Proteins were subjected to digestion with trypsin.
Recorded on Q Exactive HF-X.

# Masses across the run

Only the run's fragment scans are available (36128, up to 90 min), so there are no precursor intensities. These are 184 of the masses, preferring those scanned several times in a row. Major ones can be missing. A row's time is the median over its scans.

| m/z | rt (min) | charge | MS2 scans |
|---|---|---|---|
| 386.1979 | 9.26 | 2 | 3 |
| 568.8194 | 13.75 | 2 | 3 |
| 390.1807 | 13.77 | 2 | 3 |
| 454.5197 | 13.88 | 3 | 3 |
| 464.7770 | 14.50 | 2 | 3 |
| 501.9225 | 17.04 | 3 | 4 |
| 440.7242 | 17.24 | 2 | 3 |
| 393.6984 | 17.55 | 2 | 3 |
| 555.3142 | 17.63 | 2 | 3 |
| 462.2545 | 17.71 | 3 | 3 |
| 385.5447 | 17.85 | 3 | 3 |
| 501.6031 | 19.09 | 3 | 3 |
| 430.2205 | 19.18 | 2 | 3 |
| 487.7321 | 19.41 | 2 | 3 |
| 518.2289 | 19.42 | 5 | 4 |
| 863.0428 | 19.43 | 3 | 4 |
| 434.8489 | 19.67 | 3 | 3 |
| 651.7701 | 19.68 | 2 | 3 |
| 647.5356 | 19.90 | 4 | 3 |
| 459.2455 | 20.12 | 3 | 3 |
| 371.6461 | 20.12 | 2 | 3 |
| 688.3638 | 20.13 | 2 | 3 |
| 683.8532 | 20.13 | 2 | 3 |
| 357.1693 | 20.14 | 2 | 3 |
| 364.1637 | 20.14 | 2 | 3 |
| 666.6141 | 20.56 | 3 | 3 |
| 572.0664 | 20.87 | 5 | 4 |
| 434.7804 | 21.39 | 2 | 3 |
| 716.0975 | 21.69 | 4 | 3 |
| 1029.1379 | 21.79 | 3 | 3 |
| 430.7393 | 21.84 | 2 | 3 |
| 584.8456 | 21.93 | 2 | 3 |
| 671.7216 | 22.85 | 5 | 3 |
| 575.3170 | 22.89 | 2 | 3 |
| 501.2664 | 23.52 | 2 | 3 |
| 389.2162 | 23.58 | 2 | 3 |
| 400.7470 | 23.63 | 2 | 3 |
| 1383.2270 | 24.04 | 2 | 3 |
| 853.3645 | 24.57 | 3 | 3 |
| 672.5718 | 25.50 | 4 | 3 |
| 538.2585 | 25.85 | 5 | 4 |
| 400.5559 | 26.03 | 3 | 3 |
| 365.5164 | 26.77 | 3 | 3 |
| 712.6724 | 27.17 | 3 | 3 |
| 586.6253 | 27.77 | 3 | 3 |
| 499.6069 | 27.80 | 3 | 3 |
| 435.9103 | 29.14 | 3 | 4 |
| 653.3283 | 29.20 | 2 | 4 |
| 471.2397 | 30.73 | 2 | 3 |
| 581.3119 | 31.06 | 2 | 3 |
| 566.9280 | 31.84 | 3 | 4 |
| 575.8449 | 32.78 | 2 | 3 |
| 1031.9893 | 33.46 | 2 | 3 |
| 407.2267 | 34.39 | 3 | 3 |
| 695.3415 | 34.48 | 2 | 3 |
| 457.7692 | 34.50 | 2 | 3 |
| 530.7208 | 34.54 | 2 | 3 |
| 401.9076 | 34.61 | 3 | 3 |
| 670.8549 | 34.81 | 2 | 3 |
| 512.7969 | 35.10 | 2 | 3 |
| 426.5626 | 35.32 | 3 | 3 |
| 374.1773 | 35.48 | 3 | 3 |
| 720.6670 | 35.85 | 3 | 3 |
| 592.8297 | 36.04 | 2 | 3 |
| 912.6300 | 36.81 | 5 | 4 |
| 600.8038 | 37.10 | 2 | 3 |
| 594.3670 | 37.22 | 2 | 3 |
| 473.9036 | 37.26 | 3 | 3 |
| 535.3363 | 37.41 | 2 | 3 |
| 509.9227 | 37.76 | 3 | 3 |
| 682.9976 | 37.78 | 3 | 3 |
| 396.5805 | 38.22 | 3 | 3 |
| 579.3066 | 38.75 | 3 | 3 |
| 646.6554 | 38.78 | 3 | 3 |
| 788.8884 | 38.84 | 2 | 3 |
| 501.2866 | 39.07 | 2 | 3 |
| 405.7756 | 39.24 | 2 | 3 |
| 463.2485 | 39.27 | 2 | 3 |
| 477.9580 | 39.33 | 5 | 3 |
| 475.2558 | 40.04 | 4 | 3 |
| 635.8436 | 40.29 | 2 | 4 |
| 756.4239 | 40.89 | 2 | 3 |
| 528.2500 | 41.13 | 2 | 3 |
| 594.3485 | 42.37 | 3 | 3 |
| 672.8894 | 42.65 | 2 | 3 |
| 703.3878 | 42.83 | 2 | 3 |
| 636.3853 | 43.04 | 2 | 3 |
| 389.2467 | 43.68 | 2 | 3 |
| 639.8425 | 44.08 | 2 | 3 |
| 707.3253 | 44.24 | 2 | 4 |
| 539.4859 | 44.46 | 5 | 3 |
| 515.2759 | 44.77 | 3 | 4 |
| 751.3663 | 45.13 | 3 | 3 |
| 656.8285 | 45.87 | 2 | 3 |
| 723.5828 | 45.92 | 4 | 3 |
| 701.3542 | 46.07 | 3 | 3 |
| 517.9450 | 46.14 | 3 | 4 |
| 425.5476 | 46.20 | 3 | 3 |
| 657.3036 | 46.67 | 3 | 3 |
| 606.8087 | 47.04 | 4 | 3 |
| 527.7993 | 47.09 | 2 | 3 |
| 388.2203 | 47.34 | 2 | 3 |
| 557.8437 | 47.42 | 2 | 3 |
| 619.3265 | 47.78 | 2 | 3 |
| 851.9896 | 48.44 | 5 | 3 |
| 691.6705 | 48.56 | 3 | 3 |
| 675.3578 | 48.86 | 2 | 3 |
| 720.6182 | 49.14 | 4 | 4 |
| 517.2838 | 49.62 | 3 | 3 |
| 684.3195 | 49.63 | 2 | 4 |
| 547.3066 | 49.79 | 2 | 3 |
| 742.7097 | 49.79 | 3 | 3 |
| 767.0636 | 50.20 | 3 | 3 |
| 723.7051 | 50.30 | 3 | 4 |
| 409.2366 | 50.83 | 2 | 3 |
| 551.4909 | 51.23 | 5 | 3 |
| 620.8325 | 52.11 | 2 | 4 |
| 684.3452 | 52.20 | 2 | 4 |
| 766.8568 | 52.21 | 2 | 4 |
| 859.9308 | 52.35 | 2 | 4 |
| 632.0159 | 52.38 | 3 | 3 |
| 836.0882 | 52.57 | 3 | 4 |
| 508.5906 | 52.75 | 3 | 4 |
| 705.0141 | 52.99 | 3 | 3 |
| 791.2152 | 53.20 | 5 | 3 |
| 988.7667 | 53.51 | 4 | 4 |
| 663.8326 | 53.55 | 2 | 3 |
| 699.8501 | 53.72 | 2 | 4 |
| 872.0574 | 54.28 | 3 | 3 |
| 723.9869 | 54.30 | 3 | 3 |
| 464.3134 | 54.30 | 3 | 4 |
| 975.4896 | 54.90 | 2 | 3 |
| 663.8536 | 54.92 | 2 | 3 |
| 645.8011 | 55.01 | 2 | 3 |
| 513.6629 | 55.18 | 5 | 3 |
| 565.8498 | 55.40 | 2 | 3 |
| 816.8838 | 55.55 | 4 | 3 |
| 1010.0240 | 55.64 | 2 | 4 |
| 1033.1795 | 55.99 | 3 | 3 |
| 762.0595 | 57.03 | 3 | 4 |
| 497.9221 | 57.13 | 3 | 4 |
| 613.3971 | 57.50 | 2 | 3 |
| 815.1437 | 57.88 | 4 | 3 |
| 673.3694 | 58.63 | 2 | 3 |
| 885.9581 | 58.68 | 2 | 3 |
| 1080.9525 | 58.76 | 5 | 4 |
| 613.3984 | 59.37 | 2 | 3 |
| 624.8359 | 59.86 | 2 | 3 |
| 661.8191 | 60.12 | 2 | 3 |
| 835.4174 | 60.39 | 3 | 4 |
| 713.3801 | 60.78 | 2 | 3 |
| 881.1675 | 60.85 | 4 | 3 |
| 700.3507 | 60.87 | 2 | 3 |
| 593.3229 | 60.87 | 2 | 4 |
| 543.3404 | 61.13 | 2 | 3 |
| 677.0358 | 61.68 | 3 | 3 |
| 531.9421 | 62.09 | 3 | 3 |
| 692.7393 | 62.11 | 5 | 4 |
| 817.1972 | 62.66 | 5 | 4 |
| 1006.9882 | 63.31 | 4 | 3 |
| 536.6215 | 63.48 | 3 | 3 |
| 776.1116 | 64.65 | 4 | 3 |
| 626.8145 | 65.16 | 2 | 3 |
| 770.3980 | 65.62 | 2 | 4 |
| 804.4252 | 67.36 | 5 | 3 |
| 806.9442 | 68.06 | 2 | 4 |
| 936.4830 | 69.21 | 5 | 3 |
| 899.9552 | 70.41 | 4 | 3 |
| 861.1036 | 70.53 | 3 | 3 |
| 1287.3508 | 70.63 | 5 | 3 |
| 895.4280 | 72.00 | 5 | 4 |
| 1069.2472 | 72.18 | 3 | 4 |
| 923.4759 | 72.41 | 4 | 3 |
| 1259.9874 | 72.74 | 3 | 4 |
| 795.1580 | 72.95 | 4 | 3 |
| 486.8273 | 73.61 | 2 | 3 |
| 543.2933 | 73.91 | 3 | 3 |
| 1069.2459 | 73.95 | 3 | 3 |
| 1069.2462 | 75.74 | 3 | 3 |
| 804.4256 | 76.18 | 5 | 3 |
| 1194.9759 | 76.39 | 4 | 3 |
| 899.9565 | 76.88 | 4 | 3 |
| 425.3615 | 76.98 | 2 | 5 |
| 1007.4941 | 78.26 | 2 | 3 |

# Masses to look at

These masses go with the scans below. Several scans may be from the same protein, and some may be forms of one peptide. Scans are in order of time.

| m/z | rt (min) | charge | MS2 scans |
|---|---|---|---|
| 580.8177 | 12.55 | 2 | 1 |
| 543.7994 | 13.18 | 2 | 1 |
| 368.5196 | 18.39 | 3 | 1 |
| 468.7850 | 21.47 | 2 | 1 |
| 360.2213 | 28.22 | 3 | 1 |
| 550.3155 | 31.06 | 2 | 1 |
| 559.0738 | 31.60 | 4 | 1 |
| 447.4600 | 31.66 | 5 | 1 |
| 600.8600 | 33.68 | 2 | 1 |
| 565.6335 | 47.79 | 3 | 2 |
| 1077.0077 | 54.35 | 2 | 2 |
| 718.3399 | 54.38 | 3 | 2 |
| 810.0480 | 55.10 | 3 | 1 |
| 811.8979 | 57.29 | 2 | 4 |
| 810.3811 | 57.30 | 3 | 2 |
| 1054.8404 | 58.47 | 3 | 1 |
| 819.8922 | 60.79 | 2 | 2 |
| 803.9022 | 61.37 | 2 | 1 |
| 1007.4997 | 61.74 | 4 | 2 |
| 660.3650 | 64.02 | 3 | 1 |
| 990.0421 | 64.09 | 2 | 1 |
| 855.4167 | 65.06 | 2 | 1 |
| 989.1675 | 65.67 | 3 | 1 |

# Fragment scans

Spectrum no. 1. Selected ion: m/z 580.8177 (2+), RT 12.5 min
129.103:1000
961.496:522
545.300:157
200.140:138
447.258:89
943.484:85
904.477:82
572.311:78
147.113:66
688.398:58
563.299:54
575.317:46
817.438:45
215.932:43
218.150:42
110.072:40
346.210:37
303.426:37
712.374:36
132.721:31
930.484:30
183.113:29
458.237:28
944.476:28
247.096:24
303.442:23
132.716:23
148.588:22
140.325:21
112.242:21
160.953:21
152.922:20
Sequence: AKGSELQTQAK (confident, 99%)
Assignments: y1-H2O 129.10; y1 147.11; b2-NH3 183.11; b2 200.14; y2 218.15; y3 346.21; y4 447.26; y10 2+ 545.30; prec-NH3 2+ 572.31; y5 575.32; y6 688.40; y7 817.44; y8 904.48; b9 943.48; y9-NH3 944.48; y9 961.50

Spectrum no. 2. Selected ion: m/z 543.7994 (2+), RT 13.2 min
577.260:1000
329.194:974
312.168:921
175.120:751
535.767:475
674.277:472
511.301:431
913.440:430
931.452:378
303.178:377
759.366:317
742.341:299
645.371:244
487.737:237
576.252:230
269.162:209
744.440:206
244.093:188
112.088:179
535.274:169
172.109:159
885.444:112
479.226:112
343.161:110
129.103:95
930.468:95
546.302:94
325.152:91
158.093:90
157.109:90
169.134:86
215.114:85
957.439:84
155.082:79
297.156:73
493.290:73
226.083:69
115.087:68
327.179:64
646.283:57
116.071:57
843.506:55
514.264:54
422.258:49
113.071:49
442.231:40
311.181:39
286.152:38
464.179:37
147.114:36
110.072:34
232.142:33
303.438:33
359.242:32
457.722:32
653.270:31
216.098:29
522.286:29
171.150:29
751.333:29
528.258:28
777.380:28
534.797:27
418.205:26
Sequence: ENVVVKDQR (confident, 99%)
Assignments: imm(R-NH3) 112.09; y1-H2O 157.11; y1-NH3 158.09; y1 175.12; a2 216.10; b2-H2O 226.08; b2 244.09; y2-NH3 286.15; y2 303.18; b3-H2O 325.15; b3 343.16; y3 418.21; y7 2+ 422.26; b4 442.23; prec-H2O 2+ 534.80; y4 546.30; y5 645.37; y6 744.44; y7 843.51

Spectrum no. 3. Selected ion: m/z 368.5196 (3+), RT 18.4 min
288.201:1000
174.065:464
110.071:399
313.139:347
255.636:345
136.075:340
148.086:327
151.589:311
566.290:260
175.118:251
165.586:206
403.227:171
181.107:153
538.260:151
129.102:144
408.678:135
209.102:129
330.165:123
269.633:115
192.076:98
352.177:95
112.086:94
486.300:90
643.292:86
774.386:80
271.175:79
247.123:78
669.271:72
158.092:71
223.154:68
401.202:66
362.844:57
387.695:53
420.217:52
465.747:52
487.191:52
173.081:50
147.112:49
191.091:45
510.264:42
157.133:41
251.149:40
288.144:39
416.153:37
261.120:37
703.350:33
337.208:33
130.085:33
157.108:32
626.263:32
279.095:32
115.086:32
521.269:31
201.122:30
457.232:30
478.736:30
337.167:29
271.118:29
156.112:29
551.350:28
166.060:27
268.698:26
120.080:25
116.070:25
Sequence: VTEAGWDGLR (leaning, 65%); else VTEAGWGDLR (doubtful, 30%)
Assignments under the best match: imm(R-NH3) 112.09; y1-H2O 157.11; y1-NH3 158.09; y1 175.12; b2 201.12; y2-NH3 271.18; y2 288.20; b3 330.17; y6 2+ 352.18; prec-NH3 3+ 362.84; y7 2+ 387.70; b4 401.20; int GWDG 416.15; y6 703.35; y7 774.39

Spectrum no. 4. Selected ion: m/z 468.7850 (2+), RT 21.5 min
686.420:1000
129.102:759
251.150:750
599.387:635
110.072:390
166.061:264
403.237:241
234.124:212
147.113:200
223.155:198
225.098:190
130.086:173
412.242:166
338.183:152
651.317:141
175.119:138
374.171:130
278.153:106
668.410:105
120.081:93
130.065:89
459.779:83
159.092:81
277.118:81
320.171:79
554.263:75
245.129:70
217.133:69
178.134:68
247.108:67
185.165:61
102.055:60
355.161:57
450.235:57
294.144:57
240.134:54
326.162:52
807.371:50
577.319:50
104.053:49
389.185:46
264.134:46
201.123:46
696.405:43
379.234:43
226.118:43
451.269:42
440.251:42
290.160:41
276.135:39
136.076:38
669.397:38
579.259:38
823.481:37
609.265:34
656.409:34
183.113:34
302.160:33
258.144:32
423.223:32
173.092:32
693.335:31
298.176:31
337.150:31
Sequence: LHSPLLTR (fairly confident, 95%)
Assignments: imm(H) 110.07; y1 175.12; a2 223.16; int HS 225.10; b2 251.15; int SPL 298.18; b3-H2O 320.17; b3 338.18; y7-H2O 2+ 403.24; y7 2+ 412.24; prec-H2O 2+ 459.78; y5 599.39; y6-H2O 668.41; y6-NH3 669.40; y6 686.42; y7 823.48

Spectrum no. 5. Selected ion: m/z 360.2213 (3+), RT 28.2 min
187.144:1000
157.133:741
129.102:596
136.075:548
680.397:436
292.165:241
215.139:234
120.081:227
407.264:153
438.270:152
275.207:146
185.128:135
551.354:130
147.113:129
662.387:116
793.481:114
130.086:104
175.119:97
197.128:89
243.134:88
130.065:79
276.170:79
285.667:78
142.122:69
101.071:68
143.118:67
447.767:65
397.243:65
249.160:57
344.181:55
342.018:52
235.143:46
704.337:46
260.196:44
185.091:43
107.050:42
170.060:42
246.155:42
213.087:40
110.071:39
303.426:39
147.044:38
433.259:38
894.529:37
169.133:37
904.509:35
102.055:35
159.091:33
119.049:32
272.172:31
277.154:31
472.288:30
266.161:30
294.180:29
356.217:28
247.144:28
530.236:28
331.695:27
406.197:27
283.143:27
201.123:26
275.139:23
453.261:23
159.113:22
Sequence: ALTLEIYKK (confident, 99%)
Assignments: imm(E) 102.06; y1-H2O 129.10; y1-NH3 130.09; imm(Y) 136.08; y1 147.11; a2 157.13; b2 185.13; int LT-CO 187.14; int LT-H2O 197.13; int LT 215.14; int LE 243.13; int IY-CO 249.16; y2 275.21; int IY 277.15; int YK 292.17; y5-H2O 2+ 331.70; int TLE 344.18; int LEI 356.22; y6 2+ 397.24; int EIY 406.20; y3 438.27; y7 2+ 447.77; y4 551.35; y5-H2O 662.39; y5 680.40; y6 793.48; y7 894.53

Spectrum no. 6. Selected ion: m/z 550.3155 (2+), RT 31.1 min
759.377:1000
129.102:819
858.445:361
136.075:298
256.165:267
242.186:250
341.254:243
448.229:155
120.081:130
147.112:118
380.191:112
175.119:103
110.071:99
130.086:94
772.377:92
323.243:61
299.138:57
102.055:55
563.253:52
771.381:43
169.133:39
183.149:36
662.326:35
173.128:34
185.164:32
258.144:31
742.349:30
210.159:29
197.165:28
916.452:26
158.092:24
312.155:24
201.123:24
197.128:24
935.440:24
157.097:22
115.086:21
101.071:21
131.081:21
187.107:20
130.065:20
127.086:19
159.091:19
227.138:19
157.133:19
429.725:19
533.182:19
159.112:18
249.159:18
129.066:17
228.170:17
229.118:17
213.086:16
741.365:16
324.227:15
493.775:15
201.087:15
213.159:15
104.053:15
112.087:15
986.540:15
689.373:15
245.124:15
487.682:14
Sequence: IKVPVDWSR (confident, 99%)
Assignments: imm(R-NH3) 112.09; y1-NH3 158.09; imm(W) 159.09; int VP-CO 169.13; y1 175.12; int VP 197.13; int KV 228.17; b2 242.19; y2-NH3 245.12; int PVD 312.16; b3-H2O 323.24; b3-NH3 324.23; b3 341.25; y6 2+ 380.19; y7 2+ 429.73; y3 448.23; y8 2+ 493.78; y4 563.25; y5 662.33; y6-H2O 741.37; y6-NH3 742.35; y6 759.38; y7 858.45; y8 986.54

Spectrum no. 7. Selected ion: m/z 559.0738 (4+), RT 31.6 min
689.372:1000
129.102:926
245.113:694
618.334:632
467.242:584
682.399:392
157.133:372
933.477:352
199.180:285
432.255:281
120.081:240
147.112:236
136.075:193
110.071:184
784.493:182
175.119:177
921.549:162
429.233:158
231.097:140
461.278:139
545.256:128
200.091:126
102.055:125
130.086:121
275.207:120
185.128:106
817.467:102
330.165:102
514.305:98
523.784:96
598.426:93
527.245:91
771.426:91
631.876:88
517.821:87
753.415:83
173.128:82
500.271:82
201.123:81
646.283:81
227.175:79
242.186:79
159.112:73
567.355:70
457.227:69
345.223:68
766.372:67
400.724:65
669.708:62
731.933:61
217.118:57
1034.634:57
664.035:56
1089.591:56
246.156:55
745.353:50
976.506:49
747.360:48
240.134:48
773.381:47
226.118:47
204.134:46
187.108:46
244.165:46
Sequence: LIKEGETVTEVIHGEPIIKK (confident, 99%)
Assignments: imm(E) 102.06; imm(H) 110.07; y1-H2O 129.10; y1-NH3 130.09; y1 147.11; a2 199.18; b2 227.18; y2 275.21; int ETV 330.17; int VTEV 429.23; y8 2+ 461.28; y9 2+ 517.82; y10 2+ 567.36; y5 598.43; y11 2+ 631.88; y18 3+ 669.71; y12 2+ 682.40; y13 2+ 731.93; b7-H2O 753.42; b7 771.43; y7 784.49; y8 921.55; y9 1034.63

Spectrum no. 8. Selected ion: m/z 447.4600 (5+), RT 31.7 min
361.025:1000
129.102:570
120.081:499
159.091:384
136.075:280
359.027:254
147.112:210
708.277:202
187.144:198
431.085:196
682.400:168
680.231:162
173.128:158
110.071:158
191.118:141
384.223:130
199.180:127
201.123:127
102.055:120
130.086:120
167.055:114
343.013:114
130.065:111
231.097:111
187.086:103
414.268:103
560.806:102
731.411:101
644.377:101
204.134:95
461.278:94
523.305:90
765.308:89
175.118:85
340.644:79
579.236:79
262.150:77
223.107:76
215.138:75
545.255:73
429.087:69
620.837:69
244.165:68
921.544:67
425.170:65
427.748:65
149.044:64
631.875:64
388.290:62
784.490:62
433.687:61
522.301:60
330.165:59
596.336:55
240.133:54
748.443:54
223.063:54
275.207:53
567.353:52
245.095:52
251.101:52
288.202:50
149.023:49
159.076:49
Same neutral mass as scan 7, at another charge and at about the same time. Shared peaks include scan 7's y1, y2, y7, y8, y8 2+, y10 2+, y11 2+ and y12 2+.
Sequence: LIKEGETVTEVIHGEPIIKK (fairly confident, 90%)
Assignments: imm(E) 102.06; imm(H) 110.07; y1-H2O 129.10; y1-NH3 130.09; y1 147.11; a2 199.18; y2 275.21; y3 388.29; y8 2+ 461.28; y10 2+ 567.35; y11 2+ 631.88; y12 2+ 682.40; y7 784.49; y8 921.54

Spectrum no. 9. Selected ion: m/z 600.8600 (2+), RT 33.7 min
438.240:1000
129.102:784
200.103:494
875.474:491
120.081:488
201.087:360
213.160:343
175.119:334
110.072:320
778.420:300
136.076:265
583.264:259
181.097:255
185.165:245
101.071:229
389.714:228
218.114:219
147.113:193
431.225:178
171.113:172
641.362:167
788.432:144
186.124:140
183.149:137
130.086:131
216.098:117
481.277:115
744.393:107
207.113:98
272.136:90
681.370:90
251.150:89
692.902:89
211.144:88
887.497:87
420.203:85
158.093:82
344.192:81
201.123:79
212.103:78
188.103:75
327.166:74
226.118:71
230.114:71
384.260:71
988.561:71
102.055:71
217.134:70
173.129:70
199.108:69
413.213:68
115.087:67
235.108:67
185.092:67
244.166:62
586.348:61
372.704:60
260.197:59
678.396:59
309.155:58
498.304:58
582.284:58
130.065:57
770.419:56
Sequence: VLLPPSGPPAPR (fairly confident, 85%)
Assignments: y1-NH3 158.09; y1 175.12; a2 185.17; b2 213.16; y8 2+ 389.71; y9 2+ 438.24; y7 681.37; y8 778.42; y9 875.47; y10 988.56

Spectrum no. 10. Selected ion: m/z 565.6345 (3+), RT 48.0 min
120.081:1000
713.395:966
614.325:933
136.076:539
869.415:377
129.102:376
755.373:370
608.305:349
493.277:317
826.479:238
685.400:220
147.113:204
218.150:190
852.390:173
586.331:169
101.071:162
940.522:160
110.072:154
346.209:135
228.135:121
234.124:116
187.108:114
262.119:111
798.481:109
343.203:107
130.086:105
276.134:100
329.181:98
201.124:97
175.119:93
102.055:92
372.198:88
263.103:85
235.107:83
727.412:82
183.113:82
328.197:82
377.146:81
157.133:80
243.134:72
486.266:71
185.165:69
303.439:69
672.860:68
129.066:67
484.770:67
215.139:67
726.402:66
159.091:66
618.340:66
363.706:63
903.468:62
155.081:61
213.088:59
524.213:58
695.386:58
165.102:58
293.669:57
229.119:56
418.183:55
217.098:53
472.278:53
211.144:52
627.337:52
Sequence: GASRLEVLNFDFQAK (confident, 99%)
Assignments: a2 101.07; imm(E) 102.06; imm(F) 120.08; b2 129.07; y1-H2O 129.10; y1-NH3 130.09; y1 147.11; y2-NH3 201.12; int LE-CO 215.14; y2 218.15; int LN 228.14; int EV 229.12; int NF-CO 234.12; int FD-CO 235.11; int LE 243.13; int NF 262.12; int FD 263.10; int FQ 276.13; y3-H2O 328.20; y3-NH3 329.18; y3 346.21; b4 372.20; int NFD 377.15; int SRLE 486.27; y4 493.28; int NFDF 524.21; a6 586.33; y5 608.31; b6 614.33; a7 685.40; b7-H2O 695.39; b7 713.40; y6 755.37; a8 798.48; b8 826.48; y7-NH3 852.39; y7 869.42; b9 940.52

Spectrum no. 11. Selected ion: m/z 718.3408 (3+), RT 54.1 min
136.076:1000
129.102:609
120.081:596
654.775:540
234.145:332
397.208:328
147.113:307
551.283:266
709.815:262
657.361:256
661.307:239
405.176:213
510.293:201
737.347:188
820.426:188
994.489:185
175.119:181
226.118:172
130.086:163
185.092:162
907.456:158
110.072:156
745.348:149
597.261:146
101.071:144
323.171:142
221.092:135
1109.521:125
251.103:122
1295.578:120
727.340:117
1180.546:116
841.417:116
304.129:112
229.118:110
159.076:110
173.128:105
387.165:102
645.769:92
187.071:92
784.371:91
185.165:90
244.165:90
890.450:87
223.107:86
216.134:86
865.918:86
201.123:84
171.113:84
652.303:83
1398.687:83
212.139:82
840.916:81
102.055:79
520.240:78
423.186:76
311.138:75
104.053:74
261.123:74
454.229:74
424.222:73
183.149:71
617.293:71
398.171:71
Sequence: YGTTPPQLDADSSYFLYSK (confident, 99%)
Assignments: imm(Q) 101.07; imm(F) 120.08; y1-H2O 129.10; y1-NH3 130.09; imm(Y) 136.08; y1 147.11; int GT 159.08; int DA 187.07; int LD-CO 201.12; y2-H2O 216.13; b2 221.09; int SY-CO 223.11; int PQ 226.12; int LD 229.12; y2 234.15; int SY 251.10; b3-H2O 304.13; int YF 311.14; int PPQ 323.17; y3 397.21; int SYF 398.17; b4-H2O 405.18; b4 423.19; int YFL 424.22; y7 2+ 454.23; y4 510.29; b5 520.24; int PPQLD 551.28; b6 617.29; y5 657.36; b7-H2O 727.34; b7 745.35; y6 820.43; b8-NH3 841.42; y15 2+ 865.92; y7 907.46; y8 994.49; y9 1109.52; y10 1180.55; y11 1295.58

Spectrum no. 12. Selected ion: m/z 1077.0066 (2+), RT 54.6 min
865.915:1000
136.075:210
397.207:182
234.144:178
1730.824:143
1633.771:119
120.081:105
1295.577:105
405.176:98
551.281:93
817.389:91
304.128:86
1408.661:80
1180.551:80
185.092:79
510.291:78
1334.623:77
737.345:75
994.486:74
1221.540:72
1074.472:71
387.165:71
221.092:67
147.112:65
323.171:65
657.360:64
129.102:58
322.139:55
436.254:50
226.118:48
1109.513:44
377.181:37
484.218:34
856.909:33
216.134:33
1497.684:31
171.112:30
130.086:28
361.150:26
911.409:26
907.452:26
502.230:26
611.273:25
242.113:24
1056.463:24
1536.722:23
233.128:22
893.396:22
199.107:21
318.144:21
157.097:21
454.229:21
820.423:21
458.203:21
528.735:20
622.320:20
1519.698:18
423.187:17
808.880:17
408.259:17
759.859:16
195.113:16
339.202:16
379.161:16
The same neutral mass as scan 11, in a different charge state and at about the same time. Shared peaks include that scan's y5, y6, y7, y8, y9, y10, y11 and y15 2+.
Sequence: YGTTPPQLDADSSYFLYSK (confident, 99%)
Assignments: imm(F) 120.08; y1-H2O 129.10; y1-NH3 130.09; imm(Y) 136.08; y1 147.11; int TP-CO 171.11; int PP 195.11; int TP 199.11; y2-H2O 216.13; b2 221.09; int PQ 226.12; y2 234.14; b3-H2O 304.13; b3 322.14; int PPQ 323.17; int PQL 339.20; y3 397.21; b4-H2O 405.18; b4 423.19; int PPQL 436.25; int PQLD 454.23; b5-H2O 502.23; y4 510.29; int PPQLD 551.28; int PPQLDA 622.32; y5 657.36; y13-H2O 2+ 759.86; y14-NH3 2+ 808.88; y14 2+ 817.39; y6 820.42; y15-H2O 2+ 856.91; y15 2+ 865.92; y7 907.45; y8 994.49; y9 1109.51; y10 1180.55; y11 1295.58; y12 1408.66; y13-NH3 1519.70; y13 1536.72; y14 1633.77; y15 1730.82

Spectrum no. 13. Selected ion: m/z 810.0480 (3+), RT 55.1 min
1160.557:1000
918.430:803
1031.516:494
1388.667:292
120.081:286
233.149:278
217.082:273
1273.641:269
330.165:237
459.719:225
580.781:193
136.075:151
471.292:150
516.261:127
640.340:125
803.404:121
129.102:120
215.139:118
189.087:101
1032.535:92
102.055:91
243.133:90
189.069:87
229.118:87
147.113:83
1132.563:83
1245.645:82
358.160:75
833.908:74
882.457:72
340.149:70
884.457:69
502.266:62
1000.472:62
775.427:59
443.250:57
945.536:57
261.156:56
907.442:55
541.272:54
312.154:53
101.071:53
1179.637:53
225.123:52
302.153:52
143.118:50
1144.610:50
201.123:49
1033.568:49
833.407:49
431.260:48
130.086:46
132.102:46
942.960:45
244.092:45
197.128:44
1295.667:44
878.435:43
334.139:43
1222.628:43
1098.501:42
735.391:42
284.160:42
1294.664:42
Sequence: MGIQDAFADNADFSGLTKDNGLK (fairly confident, 90%)
Assignments: imm(Q) 101.07; imm(F) 120.08; y1-H2O 129.10; y1-NH3 130.09; y1 147.11; b2 189.07; b3 302.15; y4 431.26; y7 775.43; y16 2+ 833.41; y16 2+ isotope 833.91; y9 945.54; y11 1179.64; y12 1294.66; y12 isotope 1295.67

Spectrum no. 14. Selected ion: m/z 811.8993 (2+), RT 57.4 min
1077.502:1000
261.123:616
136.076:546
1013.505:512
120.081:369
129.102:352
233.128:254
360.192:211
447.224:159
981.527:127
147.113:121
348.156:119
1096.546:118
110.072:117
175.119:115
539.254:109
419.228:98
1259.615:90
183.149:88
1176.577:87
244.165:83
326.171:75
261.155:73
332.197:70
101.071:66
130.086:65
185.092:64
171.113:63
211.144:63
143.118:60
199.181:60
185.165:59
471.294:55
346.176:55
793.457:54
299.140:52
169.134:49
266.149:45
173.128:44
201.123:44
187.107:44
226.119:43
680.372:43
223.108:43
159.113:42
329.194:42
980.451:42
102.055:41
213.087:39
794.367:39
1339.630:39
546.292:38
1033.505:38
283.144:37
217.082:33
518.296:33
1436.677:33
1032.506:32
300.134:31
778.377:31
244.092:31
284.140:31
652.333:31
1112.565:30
Sequence: VSPYVPWIEETM(ox)R (tentative, 50%); else VSPYVPW(ox)IEETMR (doubtful, 20%)
Assignments under the best match: imm(E) 102.06; imm(Y) 136.08; a2 159.11; y1 175.12; b2 187.11; b3-H2O 266.15; int SPY 348.16; int PYV 360.19; a4 419.23; b4 447.22; a5 518.30; y8 2+ 539.25; b5 546.29; y6 794.37; y7 980.45; y8-CH4SO 1013.51; y8 1077.50; y9-CH4SO 1112.57; y9 1176.58; y10 1339.63; y11 1436.68

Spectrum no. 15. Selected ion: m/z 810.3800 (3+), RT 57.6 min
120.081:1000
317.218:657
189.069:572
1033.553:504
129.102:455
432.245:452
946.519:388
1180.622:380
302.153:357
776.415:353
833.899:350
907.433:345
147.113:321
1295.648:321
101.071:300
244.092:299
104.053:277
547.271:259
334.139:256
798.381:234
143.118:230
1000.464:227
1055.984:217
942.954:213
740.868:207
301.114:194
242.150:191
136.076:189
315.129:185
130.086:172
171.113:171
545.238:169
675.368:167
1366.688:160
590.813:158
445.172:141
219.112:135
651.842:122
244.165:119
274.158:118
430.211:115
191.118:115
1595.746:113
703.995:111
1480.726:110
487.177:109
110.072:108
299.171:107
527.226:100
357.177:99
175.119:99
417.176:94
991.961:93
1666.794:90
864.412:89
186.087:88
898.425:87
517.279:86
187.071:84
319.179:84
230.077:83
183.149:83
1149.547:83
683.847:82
Against scan 13, the neutral mass is about 1.00 Da heavier. Shared peaks include that scan's b2, b3 and y1. Shifted by that mass: that scan's y4 to 432.25, y7 to 776.42, y9 to 946.52, y11 to 1180.62, y12 to 1295.65.
Sequence: MGIQDAFADNADFSGLTKDN(deam)GLK (confident, 99%)
Assignments: imm(Q) 101.07; imm(M) 104.05; imm(F) 120.08; y1-H2O 129.10; y1-NH3 130.09; int GI-CO 143.12; y1 147.11; int GI 171.11; int NA 186.09; int DA 187.07; b2 189.07; int AF-CO 191.12; int AF 219.11; int DN 230.08; int IQ 242.15; int QD 244.09; a3 274.16; int GIQ 299.17; int ADN 301.11; b3 302.15; int QDA 315.13; y3 317.22; int DAF 334.14; int IQD 357.18; b4 430.21; y4 432.25; y10 2+ 517.28; b5-H2O 527.23; b5 545.24; y5 547.27; y11 2+ 590.81; y6 675.37; y13 2+ 683.85; y14 2+ 740.87; y7 776.42; y15 2+ 798.38; y16 2+ 833.90; y17-H2O 2+ 898.43; y17 2+ 907.43; y18 2+ 942.95; y9 946.52; y19-NH3 2+ 991.96; y19 2+ 1000.46; y10 1033.55; y20-NH3 2+ 1055.98; y22 2+ 1149.55; y11 1180.62; y12 1295.65; y13 1366.69; y14 1480.73; y15 1595.75; y16 1666.79

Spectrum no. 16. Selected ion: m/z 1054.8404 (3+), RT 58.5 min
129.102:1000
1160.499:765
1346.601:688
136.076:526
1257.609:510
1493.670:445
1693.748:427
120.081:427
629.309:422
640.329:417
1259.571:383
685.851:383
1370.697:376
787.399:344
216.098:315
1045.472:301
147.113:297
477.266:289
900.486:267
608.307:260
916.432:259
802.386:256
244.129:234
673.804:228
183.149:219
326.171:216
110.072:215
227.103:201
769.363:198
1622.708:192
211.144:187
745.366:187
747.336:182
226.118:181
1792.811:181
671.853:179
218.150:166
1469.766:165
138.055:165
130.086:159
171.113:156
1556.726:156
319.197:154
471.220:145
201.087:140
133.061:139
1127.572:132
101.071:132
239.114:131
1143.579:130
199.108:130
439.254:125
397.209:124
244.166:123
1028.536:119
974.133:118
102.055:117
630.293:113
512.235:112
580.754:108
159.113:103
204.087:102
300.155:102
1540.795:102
Sequence: KDPEGLFLQDNIVAEFSVDENGHMSATAK (confident, 99%)
Assignments: imm(Q) 101.07; imm(E) 102.06; imm(H) 110.07; imm(F) 120.08; y1-H2O 129.10; y1-NH3 130.09; y1 147.11; int GL 171.11; int AE 201.09; y2 218.15; b2-H2O 226.12; b2-NH3 227.10; b2 244.13; int EGL 300.16; y3 319.20; int PEGL 397.21; int LQDN 471.22; y5 477.27; y11 2+ 580.75; y6 608.31; b11 2+ 629.31; y12 2+ 630.29; b6 640.33; y13 2+ 673.80; b12 2+ 685.85; y7 745.37; y14 2+ 747.34; b7 787.40; y8 802.39; b8 900.49; y9 916.43; b9 1028.54; y10 1045.47; b10 1143.58; y11 1160.50; b11 1257.61; y12 1259.57; y13 1346.60; b12 1370.70; b13 1469.77; y14 1493.67; b14 1540.80; y15 1622.71; y16 1693.75; y17 1792.81

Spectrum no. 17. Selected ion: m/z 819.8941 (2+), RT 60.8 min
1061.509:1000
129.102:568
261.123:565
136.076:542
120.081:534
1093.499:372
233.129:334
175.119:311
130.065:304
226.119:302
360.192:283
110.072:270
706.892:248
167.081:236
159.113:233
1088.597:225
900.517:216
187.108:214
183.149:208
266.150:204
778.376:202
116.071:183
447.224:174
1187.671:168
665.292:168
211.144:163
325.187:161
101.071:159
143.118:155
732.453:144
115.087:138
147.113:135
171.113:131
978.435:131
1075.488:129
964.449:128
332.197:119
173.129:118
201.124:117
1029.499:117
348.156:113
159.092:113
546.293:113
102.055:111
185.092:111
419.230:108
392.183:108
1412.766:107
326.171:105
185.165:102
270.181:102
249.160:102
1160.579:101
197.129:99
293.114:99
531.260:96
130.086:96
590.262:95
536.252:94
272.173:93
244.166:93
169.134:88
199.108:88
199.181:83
Sequence: VSPYVPW(diox)IEETMR (tentative, 60%)
Assignments: imm(E) 102.06; imm(Y) 136.08; imm(W) 159.09; a2 159.11; y1 175.12; b2 187.11; b3-H2O 266.15; int SPY 348.16; int PYV 360.19; a4 419.23; b4 447.22; y4 536.25; b5 546.29; y5 665.29; y6 778.38; y7-H2O 978.44; y8-H2O 1075.49; y8 1093.50

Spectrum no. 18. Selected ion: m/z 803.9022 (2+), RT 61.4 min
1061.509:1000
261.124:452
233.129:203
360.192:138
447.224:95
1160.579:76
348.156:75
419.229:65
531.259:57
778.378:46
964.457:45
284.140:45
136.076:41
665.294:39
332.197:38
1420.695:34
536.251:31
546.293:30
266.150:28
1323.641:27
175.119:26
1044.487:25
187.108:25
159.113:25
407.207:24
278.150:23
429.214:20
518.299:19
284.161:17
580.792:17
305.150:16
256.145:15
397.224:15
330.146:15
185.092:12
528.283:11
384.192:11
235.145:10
Sequence: VSPYVPWIEETMR (confident, 99%)
Assignments: imm(Y) 136.08; a2 159.11; y1 175.12; int SP 185.09; b2 187.11; int PY-CO 233.13; int PW-CO 256.15; int PY 261.12; b3-H2O 266.15; int PW 284.14; b3 284.16; int SPY-H2O 330.15; int SPY 348.16; int PYV 360.19; int PWI 397.22; y3 407.21; a4 419.23; b4-H2O 429.21; b4 447.22; a5 518.30; b5-H2O 528.28; y8 2+ 531.26; y4 536.25; b5 546.29; y9 2+ 580.79; y5 665.29; y6 778.38; y7 964.46; y8-NH3 1044.49; y8 1061.51; y9 1160.58; y10 1323.64; y11 1420.70

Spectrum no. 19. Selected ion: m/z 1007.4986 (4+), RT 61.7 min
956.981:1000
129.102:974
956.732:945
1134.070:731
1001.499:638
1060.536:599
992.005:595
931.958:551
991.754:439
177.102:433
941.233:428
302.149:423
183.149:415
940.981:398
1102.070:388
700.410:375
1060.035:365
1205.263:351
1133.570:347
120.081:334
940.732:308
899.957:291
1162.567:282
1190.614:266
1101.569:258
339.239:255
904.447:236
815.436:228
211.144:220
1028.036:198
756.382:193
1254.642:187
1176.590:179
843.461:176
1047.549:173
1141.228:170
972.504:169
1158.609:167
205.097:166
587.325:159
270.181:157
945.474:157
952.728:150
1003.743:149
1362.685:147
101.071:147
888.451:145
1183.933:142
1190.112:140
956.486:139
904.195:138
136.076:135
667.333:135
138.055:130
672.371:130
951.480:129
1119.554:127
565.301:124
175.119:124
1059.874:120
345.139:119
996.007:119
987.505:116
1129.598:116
Sequence: GFPIKEDFLEQSEQLFGAKPMSLTGM(ox)KGEDLANINR (leaning, 75%); else GFPIKEDFLEQSEQLFGAKPM(ox)SLTGMKGEDLANINR (doubtful, 10%)
Assignments under the best match: imm(Q) 101.07; imm(F) 120.08; y1 175.12; a2 177.10; b2 205.10; b3 302.15; int PIK 339.24; int EQS 345.14; y10 2+ 565.30; y5 587.33; y12 2+ 667.33; b6 672.37; y6 700.41; y7 815.44; y17-CH4SO 2+ 899.96; y17 2+ 931.96; y34 4+ 956.49; y18 2+ 996.01; y9 1001.50; y20-CH4SO 2+ 1028.04; b9 1047.55; y20 2+ 1060.04; y20 2+ isotope 1060.54; y21-CH4SO 2+ 1101.57; y21-CH4SO 2+ isotope 1102.07; y10 1129.60; y21 2+ 1133.57; y21 2+ isotope 1134.07; b10 1176.59; y22 2+ 1190.11; y22 2+ isotope 1190.61

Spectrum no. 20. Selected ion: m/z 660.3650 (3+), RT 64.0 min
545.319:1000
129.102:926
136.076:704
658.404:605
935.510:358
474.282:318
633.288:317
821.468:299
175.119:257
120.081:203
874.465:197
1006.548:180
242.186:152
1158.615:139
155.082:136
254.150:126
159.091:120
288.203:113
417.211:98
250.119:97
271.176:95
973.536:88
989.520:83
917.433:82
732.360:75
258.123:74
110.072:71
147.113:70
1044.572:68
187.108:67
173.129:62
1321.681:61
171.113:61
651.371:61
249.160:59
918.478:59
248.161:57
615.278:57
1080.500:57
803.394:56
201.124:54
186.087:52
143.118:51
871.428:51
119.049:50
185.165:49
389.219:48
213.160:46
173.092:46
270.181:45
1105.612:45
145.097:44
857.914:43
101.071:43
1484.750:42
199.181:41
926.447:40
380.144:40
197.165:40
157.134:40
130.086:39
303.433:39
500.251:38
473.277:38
Sequence: LKPGVYTDVANYLAWIR (confident, 99%)
Assignments: imm(Y) 136.08; int VA-CO 143.12; int PG 155.08; imm(W) 159.09; int VA 171.11; y1 175.12; int AN 186.09; b2 242.19; int PGV 254.15; int AW 258.12; y2-NH3 271.18; y2 288.20; int YTD 380.14; int PGVY 417.21; y3 474.28; y4 545.32; int PGVYTD 633.29; y6 821.47; b8 874.47; y7-NH3 918.48; y7 935.51; b9 973.54; y8-NH3 989.52; y8 1006.55; b10 1044.57; y9 1105.61; b11 1158.62; b12 1321.68; y12 1484.75

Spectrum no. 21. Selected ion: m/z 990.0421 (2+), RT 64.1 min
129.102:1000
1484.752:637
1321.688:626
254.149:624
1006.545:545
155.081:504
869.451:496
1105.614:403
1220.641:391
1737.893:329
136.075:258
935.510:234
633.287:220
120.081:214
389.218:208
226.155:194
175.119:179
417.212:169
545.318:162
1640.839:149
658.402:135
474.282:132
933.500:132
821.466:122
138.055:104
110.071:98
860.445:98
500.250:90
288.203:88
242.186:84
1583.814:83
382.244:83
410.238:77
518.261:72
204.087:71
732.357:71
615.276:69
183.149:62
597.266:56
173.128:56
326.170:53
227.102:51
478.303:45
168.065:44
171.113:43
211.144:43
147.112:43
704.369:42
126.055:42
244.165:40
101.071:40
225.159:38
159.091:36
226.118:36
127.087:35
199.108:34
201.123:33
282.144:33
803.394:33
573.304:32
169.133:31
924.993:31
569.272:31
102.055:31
Same neutral mass as scan 20, in a different charge state and at about the same time. Shared peaks include that scan's y2, y3, y4, y6, y7, y8, y9 and y12.
Sequence: LKPGVYTDVANYLAWIR (confident, 99%)
Assignments: int PG-CO 127.09; imm(Y) 136.08; int PG 155.08; imm(W) 159.09; int VA 171.11; y1 175.12; b2-NH3 225.16; int KP 226.16; b2 242.19; int PGV 254.15; y2 288.20; int KPGV 382.24; int PGVY 417.21; y3 474.28; b5-NH3 478.30; int PGVYT 518.26; y4 545.32; int PGVYTD 633.29; y6 821.47; y15-H2O 2+ 860.45; y15 2+ 869.45; y16-NH3 2+ 924.99; y16 2+ 933.50; y7 935.51; y8 1006.55; y9 1105.61; y10 1220.64; b12 1321.69; y12 1484.75; y13 1583.81; y14 1640.84; y15 1737.89

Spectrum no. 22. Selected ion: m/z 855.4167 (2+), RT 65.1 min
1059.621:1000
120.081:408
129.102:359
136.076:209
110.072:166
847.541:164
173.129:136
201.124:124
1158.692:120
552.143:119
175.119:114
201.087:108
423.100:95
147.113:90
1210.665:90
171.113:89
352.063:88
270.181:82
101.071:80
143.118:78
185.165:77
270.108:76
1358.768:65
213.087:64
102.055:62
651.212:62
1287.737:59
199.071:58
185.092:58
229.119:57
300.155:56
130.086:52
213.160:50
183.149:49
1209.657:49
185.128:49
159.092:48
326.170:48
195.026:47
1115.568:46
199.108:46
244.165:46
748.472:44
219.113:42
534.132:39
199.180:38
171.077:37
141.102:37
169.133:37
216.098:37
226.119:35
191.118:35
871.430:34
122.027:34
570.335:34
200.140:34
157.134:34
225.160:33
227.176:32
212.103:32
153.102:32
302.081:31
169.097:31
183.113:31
Sequence: C(cys)EAEVPDVSFLLLR (fairly confident, 85%)
Assignments: imm(E) 102.06; imm(F) 120.08; y1 175.12; int PD-CO 185.09; a1 195.03; int LL-CO 199.18; int EA 201.09; int EV-CO 201.12; int PD 213.09; int LL 227.18; int EV 229.12; int AEV 300.16; int EVP 326.17; b2 352.06; b3 423.10; b4-H2O 534.13; b4 552.14; b5 651.21; y6 748.47; y7 847.54; y9 1059.62; y10 1158.69; y11 1287.74; y12 1358.77

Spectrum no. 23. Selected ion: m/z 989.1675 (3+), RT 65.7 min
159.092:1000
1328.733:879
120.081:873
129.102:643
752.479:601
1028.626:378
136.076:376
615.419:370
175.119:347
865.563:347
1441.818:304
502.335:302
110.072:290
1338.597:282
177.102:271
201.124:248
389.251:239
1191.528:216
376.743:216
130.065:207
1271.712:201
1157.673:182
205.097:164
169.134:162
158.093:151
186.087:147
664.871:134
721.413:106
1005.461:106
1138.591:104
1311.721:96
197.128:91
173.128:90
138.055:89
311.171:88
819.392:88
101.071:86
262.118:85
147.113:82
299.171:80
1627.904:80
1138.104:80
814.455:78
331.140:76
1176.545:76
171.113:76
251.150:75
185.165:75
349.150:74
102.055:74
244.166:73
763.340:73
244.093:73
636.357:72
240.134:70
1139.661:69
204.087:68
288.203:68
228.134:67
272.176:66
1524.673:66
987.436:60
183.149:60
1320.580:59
Sequence: GFGSLNDKGEGEFWLGNEYLHLLTLR (confident, 99%)
Assignments: imm(E) 102.06; imm(H) 110.07; imm(F) 120.08; imm(Y) 136.08; y1-NH3 158.09; imm(W) 159.09; int LG 171.11; int SL-CO 173.13; y1 175.12; a2 177.10; int SL 201.12; b2 205.10; int LN 228.13; int NE 244.09; int LH 251.15; b3 262.12; y2 288.20; b4-H2O 331.14; b4 349.15; y6 2+ 376.74; y3 389.25; y4 502.34; y5 615.42; y10 2+ 636.36; y11 2+ 664.87; y12 2+ 721.41; y6 752.48; y13 2+ 814.46; y7 865.56; b10 1005.46; y8 1028.63; y19 2+ 1138.10; y9-H2O 1139.66; y9 1157.67; b12 1191.53; y10 1271.71; b13-H2O 1320.58; y11 1328.73; b13 1338.60; y12 1441.82; b14 1524.67; y13 1627.90

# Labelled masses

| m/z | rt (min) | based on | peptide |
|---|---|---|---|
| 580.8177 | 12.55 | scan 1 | AKGSELQTQAK |
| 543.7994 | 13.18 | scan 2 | ENVVVKDQR |
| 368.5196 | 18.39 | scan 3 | VTEAGWDGLR (uncertain) |
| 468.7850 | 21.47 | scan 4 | LHSPLLTR |
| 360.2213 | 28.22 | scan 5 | ALTLEIYKK |
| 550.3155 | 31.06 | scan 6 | IKVPVDWSR |
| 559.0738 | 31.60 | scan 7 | LIKEGETVTEVIHGEPIIKK |
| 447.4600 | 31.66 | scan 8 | LIKEGETVTEVIHGEPIIKK |
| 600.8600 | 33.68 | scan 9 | VLLPPSGPPAPR |
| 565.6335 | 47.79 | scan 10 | GASRLEVLNFDFQAK |
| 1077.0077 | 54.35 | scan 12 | YGTTPPQLDADSSYFLYSK |
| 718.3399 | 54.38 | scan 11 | YGTTPPQLDADSSYFLYSK |
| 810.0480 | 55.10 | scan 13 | MGIQDAFADNADFSGLTKDNGLK |
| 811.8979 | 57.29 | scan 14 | VSPYVPWIEETM(ox)R (uncertain) |
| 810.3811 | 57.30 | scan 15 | MGIQDAFADNADFSGLTKDN(deam)GLK |
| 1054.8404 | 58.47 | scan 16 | KDPEGLFLQDNIVAEFSVDENGHMSATAK |
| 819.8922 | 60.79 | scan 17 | VSPYVPW(diox)IEETMR (uncertain) |
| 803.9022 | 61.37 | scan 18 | VSPYVPWIEETMR |
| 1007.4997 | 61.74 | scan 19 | GFPIKEDFLEQSEQLFGAKPMSLTGM(ox)KGEDLANINR (site uncertain) |
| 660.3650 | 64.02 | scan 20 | LKPGVYTDVANYLAWIR |
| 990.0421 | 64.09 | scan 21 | LKPGVYTDVANYLAWIR |
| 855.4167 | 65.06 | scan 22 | C(cys)EAEVPDVSFLLLR |
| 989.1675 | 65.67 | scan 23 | GFGSLNDKGEGEFWLGNEYLHLLTLR |